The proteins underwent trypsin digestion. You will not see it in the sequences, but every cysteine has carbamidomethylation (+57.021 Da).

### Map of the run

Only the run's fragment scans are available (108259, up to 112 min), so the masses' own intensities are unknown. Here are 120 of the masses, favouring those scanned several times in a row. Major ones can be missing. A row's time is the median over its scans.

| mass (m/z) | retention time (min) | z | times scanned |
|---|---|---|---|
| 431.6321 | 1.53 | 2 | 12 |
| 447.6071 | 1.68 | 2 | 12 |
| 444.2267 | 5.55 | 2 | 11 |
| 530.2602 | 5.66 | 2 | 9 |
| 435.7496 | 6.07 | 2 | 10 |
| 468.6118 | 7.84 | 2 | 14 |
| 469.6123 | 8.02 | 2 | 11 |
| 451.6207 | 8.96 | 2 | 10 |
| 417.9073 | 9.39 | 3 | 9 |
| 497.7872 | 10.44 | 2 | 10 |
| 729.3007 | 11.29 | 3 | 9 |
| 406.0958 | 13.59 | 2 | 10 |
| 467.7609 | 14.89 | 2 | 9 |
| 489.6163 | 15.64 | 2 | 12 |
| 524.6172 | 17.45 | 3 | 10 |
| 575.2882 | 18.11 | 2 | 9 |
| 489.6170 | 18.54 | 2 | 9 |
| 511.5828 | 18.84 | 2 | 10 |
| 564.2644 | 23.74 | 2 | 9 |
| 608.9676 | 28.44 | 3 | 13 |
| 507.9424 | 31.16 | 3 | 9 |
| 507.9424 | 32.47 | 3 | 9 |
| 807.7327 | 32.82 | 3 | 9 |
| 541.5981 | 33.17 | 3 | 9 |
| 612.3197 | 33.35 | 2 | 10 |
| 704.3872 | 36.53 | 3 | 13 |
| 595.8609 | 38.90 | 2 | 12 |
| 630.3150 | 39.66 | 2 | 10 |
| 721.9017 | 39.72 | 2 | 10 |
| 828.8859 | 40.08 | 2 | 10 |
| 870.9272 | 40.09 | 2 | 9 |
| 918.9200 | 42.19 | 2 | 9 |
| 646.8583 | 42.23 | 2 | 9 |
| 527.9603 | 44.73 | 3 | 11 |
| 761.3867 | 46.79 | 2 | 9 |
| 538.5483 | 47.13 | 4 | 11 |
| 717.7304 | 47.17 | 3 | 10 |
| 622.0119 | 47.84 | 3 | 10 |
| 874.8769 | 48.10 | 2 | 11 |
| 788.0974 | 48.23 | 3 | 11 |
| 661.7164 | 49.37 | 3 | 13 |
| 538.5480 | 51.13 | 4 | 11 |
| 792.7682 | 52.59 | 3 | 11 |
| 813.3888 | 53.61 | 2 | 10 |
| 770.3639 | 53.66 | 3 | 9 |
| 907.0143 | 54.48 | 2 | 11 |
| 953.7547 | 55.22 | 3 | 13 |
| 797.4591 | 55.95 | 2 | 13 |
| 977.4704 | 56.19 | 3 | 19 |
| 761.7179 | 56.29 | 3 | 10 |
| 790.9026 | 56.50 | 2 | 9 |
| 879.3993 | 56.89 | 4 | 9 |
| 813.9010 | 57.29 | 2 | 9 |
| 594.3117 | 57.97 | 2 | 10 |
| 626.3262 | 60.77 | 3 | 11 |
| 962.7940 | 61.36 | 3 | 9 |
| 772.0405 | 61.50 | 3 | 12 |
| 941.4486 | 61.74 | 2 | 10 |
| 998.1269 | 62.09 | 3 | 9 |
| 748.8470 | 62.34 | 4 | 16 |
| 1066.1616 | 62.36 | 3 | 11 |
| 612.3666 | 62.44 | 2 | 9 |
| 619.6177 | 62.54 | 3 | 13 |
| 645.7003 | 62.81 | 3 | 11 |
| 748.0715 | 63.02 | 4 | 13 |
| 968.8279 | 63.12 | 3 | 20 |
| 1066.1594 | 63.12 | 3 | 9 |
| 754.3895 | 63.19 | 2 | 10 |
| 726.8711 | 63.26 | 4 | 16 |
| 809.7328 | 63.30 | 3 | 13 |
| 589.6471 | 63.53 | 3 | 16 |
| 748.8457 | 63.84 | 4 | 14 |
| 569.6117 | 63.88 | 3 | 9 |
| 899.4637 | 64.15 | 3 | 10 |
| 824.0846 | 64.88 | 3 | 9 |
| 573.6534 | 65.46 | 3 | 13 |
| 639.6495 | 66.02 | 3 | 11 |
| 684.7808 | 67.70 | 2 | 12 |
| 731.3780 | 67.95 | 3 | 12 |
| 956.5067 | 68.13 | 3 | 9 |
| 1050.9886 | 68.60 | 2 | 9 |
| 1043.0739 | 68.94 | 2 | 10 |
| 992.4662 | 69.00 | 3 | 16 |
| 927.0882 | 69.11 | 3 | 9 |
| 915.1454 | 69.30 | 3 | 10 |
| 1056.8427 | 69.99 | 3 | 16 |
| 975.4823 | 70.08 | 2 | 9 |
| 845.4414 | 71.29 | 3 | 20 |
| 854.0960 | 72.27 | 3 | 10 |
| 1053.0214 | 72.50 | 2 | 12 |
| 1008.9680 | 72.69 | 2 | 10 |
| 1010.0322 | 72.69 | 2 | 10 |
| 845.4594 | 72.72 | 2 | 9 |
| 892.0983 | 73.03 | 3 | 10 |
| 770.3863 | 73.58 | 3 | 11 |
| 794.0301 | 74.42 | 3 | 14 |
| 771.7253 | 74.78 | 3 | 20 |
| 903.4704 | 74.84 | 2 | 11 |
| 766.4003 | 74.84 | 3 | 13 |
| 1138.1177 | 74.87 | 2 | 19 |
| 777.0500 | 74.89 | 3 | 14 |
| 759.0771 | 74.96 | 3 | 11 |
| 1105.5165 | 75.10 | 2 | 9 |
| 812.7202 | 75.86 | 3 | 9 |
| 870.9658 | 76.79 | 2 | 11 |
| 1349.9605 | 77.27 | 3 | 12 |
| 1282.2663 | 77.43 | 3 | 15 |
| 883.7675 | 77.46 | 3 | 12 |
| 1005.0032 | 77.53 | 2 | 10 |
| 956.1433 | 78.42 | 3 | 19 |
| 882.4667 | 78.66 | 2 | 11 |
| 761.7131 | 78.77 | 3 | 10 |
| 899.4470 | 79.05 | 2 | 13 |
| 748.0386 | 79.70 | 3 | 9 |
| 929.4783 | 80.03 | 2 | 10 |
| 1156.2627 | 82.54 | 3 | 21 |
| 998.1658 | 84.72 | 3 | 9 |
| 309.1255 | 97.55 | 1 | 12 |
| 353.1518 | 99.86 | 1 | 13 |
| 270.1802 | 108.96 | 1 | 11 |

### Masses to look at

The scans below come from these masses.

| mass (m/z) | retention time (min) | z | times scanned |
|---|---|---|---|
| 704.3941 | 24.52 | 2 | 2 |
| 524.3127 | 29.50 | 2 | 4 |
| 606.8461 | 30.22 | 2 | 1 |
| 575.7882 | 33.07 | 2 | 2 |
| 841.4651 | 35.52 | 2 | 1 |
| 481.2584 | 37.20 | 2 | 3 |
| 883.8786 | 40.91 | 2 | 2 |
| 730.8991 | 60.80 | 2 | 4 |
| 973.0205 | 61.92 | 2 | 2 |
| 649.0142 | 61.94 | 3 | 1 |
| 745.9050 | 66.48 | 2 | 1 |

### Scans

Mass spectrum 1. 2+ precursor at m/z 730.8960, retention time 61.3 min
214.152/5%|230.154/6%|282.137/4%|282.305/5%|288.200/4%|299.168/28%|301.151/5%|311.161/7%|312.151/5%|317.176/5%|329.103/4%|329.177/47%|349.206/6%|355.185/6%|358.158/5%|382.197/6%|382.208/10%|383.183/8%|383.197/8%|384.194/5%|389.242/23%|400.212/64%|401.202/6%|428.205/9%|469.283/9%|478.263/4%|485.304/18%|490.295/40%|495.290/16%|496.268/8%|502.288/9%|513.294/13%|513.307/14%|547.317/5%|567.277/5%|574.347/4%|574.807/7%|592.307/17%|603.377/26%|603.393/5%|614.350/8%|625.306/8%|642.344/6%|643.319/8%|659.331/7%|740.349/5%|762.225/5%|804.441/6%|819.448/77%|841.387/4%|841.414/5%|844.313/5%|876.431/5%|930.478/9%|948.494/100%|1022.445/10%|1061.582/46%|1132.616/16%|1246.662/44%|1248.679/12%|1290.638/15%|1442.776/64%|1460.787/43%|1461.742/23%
Assigned peaks:
* 288.200 = y2
* 299.168 = internal LNA
* 312.151 = b3-NH3
* 329.177 = b3
* 382.208 = b4-H2O
* 383.197 = b4-NH3
* 389.242 = y3
* 400.212 = b4
* 401.202 = internal ALES
* 485.304 = a5
* 490.295 = y4
* 495.290 = b5-H2O
* 496.268 = b5-NH3
* 513.307 = b5
* 603.377 = y5
* 614.350 = a6
* 625.306 = b6-NH3
* 642.344 = b6
* 819.448 = y7
* 841.387 = b8-NH3
* 930.478 = y8-H2O
* 948.494 = y8
* 1061.582 = y9
* 1132.616 = y10
* 1246.662 = y11
* 1460.787 = parent
Ranking: {"TLNALESELTTIR": "99%"}

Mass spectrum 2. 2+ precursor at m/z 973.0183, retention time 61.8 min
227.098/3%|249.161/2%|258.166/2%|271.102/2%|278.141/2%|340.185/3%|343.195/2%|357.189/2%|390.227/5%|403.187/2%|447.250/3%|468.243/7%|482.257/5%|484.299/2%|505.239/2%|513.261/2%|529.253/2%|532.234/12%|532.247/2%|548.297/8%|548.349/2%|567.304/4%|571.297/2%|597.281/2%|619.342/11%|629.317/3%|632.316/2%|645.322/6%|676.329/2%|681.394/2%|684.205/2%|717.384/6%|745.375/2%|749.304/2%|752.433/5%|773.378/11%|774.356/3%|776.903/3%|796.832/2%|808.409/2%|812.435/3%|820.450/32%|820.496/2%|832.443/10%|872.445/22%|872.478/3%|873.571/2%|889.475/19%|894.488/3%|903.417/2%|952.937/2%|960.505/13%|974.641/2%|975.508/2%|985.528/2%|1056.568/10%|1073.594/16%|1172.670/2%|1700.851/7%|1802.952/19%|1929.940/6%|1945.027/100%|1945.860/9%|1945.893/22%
Assigned peaks:
* 340.185 = internal PEL
* 390.227 = y4
* 447.250 = y5
* 468.243 = internal PELQ
* 532.234 = b5
* 548.297 = y6
* 619.342 = y7
* 645.322 = b6
* 773.378 = b7
* 820.450 = y17++
* 832.443 = y9
* 872.445 = b8
* 889.475 = y10
* 960.505 = y11
* 985.528 = b9
* 1056.568 = b10
* 1073.594 = y12
* 1172.670 = y13
* 1802.952 = y18
* 1945.027 = parent
Ranking: {"AAYPELQVIAGNVATGAATK": "99%"}

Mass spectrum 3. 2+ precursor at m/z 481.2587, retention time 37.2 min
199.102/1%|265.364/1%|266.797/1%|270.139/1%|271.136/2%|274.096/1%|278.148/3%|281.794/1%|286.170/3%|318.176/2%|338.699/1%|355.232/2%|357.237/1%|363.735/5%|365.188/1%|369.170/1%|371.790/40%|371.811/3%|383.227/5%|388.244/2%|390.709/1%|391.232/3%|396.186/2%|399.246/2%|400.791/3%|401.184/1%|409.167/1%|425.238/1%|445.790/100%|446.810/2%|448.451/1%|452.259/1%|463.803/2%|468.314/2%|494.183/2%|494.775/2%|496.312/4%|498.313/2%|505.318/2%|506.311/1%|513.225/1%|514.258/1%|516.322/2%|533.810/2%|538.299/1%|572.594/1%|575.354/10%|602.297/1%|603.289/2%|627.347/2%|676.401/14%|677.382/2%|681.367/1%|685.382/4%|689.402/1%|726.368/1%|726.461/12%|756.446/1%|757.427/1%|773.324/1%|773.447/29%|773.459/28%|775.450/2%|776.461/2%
Assigned peaks:
* 278.148 = y2
* 338.699 = y6++
* 391.232 = y3
* 575.354 = y5
* 676.401 = y6
* 756.446 = y7-NH3
* 773.459 = y7
Ranking: {"GMPTAIIMK": "95%"}

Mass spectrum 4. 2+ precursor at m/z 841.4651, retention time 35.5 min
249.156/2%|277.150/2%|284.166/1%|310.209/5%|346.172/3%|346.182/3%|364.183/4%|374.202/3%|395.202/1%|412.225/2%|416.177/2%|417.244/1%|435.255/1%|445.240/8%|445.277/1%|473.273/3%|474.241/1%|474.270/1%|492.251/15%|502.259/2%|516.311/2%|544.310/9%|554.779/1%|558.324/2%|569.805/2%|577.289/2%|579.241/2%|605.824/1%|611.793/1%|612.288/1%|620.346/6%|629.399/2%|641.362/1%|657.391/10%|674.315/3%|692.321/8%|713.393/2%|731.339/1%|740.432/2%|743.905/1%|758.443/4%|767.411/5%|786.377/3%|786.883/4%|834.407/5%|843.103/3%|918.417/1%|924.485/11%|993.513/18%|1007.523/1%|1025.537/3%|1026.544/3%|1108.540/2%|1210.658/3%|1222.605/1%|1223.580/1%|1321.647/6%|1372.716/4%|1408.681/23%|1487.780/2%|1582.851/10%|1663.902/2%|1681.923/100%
Assigned peaks:
* 284.166 = y2
* 310.209 = b3
* 395.202 = y3-NH3
* 412.225 = y3
* 445.240 = internal PIYA
* 445.277 = a4
* 473.273 = b4
* 544.310 = b5
* 558.324 = internal PIYAI
* 569.805 = y10++
* 629.399 = a6
* 657.391 = b6
* 713.393 = y6
* 740.432 = b7-H2O
* 758.443 = b7
* 924.485 = y8
* 1007.523 = y9-H2O
* 1025.537 = y9
* 1026.544 = y9 isotope
* 1372.716 = y12
* 1582.851 = y14
* 1681.923 = parent
Ranking: {"VPIYAITPNSTIQHK": "99%"}

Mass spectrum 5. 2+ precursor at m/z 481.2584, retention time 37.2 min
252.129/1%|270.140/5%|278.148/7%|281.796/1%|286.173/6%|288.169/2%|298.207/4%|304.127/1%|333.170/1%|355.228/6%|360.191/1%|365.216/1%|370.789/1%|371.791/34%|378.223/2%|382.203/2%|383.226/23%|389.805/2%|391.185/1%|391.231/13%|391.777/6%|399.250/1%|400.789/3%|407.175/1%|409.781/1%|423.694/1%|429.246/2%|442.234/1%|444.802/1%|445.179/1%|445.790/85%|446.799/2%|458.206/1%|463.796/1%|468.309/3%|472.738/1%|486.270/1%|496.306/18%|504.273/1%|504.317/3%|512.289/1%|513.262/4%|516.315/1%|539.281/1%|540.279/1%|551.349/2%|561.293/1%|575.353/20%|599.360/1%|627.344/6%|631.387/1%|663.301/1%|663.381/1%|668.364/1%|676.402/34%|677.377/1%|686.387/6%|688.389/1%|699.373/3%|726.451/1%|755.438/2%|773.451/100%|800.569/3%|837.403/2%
Same precursor as scan 3 and at about the same time. Shared peaks include scan 3's y2, y3, y5, y6 and y7.
Assigned peaks:
* 252.129 = internal PTA-H2O
* 270.140 = internal PTA
* 278.148 = y2
* 286.173 = internal TAI
* 298.207 = internal AII
* 378.223 = y7-H2O++
* 383.226 = internal PTAI
* 391.231 = y3
* 429.246 = internal AIIM
* 458.206 = b5
* 472.738 = parent-NH3++
* 496.306 = internal PTAII
* 504.317 = y4
* 575.353 = y5
* 627.344 = internal PTAIIM
* 676.402 = y6
* 755.438 = y7-H2O
* 773.451 = y7
Ranking: {"GMPTAIIMK": "99%"}

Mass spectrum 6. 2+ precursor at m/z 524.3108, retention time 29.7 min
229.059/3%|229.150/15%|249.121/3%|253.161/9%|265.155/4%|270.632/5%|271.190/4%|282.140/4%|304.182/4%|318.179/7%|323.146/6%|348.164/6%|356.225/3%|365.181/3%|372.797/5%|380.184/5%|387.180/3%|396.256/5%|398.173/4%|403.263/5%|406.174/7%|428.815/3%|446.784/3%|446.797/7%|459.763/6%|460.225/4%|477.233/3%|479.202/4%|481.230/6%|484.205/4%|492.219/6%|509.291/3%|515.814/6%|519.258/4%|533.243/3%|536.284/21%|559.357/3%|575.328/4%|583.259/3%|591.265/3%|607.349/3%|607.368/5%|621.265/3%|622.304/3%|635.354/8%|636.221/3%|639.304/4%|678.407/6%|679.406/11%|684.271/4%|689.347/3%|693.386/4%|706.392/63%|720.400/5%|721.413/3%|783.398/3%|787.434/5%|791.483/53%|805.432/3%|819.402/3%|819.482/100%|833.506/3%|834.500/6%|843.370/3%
Assigned peaks: no assignments
Ranking: not identified

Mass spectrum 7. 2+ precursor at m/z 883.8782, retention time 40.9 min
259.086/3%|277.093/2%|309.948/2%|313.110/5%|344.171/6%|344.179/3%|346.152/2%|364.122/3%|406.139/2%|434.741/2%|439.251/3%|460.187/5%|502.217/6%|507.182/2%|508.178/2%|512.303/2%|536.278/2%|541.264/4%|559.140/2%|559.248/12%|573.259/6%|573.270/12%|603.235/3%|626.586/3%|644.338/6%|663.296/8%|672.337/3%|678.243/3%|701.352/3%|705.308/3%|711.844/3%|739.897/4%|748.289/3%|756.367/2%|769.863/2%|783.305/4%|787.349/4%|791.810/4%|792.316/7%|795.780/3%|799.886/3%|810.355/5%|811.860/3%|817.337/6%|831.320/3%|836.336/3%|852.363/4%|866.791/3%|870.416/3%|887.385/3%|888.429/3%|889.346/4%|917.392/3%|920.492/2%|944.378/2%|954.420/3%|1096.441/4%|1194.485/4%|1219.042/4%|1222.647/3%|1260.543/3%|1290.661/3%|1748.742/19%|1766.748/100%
Assigned peaks:
* 406.139 = y3
* 460.187 = b4
* 573.270 = b5
* 644.338 = a6
* 663.296 = y5
* 672.337 = b6
* 783.305 = y13-NH3++
* 791.810 = y13++
* 792.316 = y13++ isotope
* 810.355 = b14++
* 1194.485 = y10
* 1766.748 = parent
Ranking: {"IACDLVDEGMRTEEE": "80%", "something else": "20%"}

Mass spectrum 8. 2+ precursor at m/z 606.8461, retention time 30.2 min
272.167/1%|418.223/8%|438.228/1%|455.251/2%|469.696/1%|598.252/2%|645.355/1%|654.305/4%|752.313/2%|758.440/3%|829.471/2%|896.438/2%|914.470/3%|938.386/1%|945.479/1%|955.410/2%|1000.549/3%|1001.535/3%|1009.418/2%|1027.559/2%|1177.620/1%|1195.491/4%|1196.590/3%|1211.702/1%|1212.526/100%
Assigned peaks:
* 418.223 = y4
* 438.228 = b5-NH3
* 645.355 = y6
* 758.440 = y7
* 829.471 = y8
* 1000.549 = y10
Ranking: {"IVGNALNIPSSK": "90%"}

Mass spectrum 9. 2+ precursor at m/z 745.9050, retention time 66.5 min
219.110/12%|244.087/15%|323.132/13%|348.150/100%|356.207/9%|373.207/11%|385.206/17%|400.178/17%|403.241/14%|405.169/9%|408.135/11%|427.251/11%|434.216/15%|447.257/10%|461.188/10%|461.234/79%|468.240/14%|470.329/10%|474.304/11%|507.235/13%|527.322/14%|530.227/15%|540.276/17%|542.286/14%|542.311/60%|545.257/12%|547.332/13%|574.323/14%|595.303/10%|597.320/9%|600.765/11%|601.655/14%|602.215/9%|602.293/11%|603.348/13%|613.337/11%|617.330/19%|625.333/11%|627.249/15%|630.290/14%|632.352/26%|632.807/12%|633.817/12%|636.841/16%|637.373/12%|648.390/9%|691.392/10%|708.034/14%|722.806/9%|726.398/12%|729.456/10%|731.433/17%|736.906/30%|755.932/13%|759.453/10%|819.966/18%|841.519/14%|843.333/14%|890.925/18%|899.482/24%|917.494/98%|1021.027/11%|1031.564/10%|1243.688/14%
Assigned peaks:
* 219.110 = b2
* 348.150 = b3
* 385.206 = internal GEVV
* 427.251 = internal AELL
* 434.216 = y4
* 461.234 = b4
* 574.323 = b5
* 613.337 = b6-H2O
* 632.352 = y6
* 636.841 = y12++
* 731.433 = y7
* 736.906 = parent-H2O++
* 899.482 = y9-H2O
* 917.494 = y9
Ranking: {"FAELLGEVVVADTK": "99%"}

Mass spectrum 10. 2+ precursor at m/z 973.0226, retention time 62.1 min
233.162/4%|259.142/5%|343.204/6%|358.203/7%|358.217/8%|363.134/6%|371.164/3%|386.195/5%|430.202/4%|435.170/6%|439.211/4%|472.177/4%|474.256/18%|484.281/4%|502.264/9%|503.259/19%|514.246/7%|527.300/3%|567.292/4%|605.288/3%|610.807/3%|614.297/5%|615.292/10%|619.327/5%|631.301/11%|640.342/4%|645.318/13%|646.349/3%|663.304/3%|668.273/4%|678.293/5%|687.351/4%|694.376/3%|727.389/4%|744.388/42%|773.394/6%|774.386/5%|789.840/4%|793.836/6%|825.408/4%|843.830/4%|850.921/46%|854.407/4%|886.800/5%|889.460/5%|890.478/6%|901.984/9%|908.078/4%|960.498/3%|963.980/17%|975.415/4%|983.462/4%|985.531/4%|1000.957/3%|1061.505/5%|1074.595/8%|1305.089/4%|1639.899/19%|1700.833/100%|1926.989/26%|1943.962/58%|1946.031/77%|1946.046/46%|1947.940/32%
The same precursor as scan 2 and at about the same time. Shared peaks include that scan's b6, b7, b9, y10 and y11.
Assigned peaks:
* 645.318 = b6
* 773.394 = b7
* 889.460 = y10
* 901.984 = y18++
* 960.498 = y11
* 985.531 = b9
* 1639.899 = y17
Ranking: {"AAYPELQVIAGNVATGAATK": "90%"}

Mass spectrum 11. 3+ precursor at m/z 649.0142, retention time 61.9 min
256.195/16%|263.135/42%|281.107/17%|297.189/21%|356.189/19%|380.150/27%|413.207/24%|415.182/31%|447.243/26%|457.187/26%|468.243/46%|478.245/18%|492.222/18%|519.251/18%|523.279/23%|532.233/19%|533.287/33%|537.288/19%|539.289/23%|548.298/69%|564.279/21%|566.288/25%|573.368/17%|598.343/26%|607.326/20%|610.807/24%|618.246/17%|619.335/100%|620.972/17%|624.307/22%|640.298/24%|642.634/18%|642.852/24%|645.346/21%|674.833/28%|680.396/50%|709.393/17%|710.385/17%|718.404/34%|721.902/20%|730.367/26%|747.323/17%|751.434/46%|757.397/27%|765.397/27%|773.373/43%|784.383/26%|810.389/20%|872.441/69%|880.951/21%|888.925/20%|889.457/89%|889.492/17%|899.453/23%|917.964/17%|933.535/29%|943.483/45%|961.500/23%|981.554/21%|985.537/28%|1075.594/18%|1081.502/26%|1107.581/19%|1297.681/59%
The same neutral mass as scan 2, at another charge and at about the same time. The peaks in common include that scan's b5, b7, b8, b9, y6, y7 and y10.
Assigned peaks:
* 356.189 = internal IAGN
* 468.243 = internal PELQ
* 532.233 = b5
* 537.288 = y12++
* 548.298 = y6
* 619.335 = y7
* 718.404 = y8
* 773.373 = b7
* 872.441 = b8
* 889.457 = y10
* 943.483 = y11-NH3
* 985.537 = b9
Ranking: {"AAYPELQVIAGNVATGAATK": "90%"}

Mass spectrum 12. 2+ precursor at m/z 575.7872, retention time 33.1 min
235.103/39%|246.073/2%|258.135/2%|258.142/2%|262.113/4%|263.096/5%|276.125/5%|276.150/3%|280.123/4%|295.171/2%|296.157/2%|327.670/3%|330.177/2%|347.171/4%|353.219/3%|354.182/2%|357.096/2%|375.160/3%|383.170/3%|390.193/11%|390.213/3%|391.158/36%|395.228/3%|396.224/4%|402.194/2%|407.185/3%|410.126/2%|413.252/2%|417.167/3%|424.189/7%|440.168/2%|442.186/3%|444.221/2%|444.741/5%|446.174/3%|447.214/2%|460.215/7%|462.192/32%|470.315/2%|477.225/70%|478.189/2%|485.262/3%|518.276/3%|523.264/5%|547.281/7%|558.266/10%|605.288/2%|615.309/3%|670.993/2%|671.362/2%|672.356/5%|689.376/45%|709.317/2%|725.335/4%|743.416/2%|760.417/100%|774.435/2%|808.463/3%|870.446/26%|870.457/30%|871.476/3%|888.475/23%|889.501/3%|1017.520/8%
Assigned peaks:
* 235.103 = a2
* 258.142 = y2-H2O
* 263.096 = b2
* 276.150 = y2
* 347.171 = internal FQA
* 390.193 = y3
* 391.158 = b3
* 444.741 = y8++
* 462.192 = b4
* 477.225 = y4
* 518.276 = y9++
* 558.266 = b5-NH3
* 671.362 = y6-H2O
* 672.356 = y6-NH3
* 689.376 = y6
* 760.417 = y7
* 870.457 = y8-H2O
* 888.475 = y8
* 1017.520 = y9-H2O
Ranking: {"DFQALVSNEK": "99%"}

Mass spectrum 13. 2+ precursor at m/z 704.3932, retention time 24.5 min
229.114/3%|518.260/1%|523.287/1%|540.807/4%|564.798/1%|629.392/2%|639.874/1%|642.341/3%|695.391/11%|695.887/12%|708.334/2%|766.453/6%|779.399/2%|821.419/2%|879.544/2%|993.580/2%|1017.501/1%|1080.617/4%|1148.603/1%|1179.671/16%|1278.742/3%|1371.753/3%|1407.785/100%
Assigned peaks:
* 229.114 = b2
* 518.260 = b9++
* 540.807 = y9++
* 629.392 = y5
* 639.874 = y11++
* 642.341 = b6
* 695.391 = parent-H2O++
* 695.887 = parent-NH3++
* 766.453 = y6
* 779.399 = b7
* 993.580 = y8
* 1017.501 = b9-H2O
* 1080.617 = y9
* 1148.603 = b10
* 1179.671 = y10
* 1278.742 = y11
* 1407.785 = parent
Ranking: {"EVVSNLHQQLIK": "99%"}

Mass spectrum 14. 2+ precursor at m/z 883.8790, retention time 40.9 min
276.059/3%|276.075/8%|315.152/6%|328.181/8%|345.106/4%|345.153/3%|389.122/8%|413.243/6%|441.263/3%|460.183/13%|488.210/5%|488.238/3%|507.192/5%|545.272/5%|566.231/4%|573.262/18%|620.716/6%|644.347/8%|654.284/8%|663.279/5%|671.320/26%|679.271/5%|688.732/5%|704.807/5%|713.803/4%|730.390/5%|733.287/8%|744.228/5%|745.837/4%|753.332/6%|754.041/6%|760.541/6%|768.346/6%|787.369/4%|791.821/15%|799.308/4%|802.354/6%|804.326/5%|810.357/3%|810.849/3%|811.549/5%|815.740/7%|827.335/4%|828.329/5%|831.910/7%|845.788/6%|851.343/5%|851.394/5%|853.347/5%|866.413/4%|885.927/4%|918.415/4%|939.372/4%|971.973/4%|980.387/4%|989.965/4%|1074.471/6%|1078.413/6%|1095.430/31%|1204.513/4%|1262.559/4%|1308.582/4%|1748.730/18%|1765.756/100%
Assigned peaks:
* 345.153 = b3
* 460.183 = b4
* 507.192 = y4
* 545.272 = a5
* 573.262 = b5
* 654.284 = y11++
* 663.279 = y5
* 745.837 = b13++
* 787.369 = b7
* 791.821 = y13++
* 810.357 = b14++
* 827.335 = y14++
* 851.343 = y7
* 980.387 = y8
* 1078.413 = y9-NH3
* 1095.430 = y9
Ranking: {"IACDLVDEGMRTEEE": "99%"}

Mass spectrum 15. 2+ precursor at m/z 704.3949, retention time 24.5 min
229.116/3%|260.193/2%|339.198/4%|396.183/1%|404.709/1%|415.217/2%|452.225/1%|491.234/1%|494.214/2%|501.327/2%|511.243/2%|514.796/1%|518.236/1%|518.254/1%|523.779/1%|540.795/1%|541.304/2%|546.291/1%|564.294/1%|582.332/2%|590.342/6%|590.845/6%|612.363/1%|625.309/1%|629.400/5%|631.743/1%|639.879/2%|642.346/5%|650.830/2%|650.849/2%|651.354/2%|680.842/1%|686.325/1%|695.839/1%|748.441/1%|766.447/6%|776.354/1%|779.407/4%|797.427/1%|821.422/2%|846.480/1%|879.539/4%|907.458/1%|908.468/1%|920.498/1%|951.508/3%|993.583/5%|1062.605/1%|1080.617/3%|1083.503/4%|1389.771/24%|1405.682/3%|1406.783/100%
The same precursor as scan 13 and at about the same time. The peaks in common include scan 13's b6, b7, b9++, y5, y6, y8, y9 and y11++.
Assigned peaks:
* 229.116 = b2
* 260.193 = y2
* 415.217 = b4
* 452.225 = internal SNLH
* 511.243 = b5-H2O
* 518.254 = b9++
* 590.342 = y10++
* 590.845 = y10++ isotope
* 612.363 = y5-NH3
* 625.309 = b6-NH3
* 629.400 = y5
* 639.879 = y11++
* 642.346 = b6
* 766.447 = y6
* 779.407 = b7
* 879.539 = y7
* 907.458 = b8
* 908.468 = b8 isotope
* 993.583 = y8
* 1062.605 = y9-H2O
* 1080.617 = y9
Ranking: {"EVVSNLHQQLIK": "99%"}

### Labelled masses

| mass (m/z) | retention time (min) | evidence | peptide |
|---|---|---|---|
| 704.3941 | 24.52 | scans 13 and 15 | EVVSNLHQQLIK |
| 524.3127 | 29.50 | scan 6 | unknown |
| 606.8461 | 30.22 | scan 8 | IVGNALNIPSSK |
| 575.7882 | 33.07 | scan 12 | DFQALVSNEK |
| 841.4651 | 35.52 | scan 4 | VPIYAITPNSTIQHK |
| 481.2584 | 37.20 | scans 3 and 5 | GMPTAIIMK |
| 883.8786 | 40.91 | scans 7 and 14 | IACDLVDEGMRTEEE |
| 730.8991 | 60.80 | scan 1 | TLNALESELTTIR |
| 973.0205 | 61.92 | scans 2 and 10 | AAYPELQVIAGNVATGAATK |
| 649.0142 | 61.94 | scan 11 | AAYPELQVIAGNVATGAATK |
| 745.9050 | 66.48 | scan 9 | FAELLGEVVVADTK |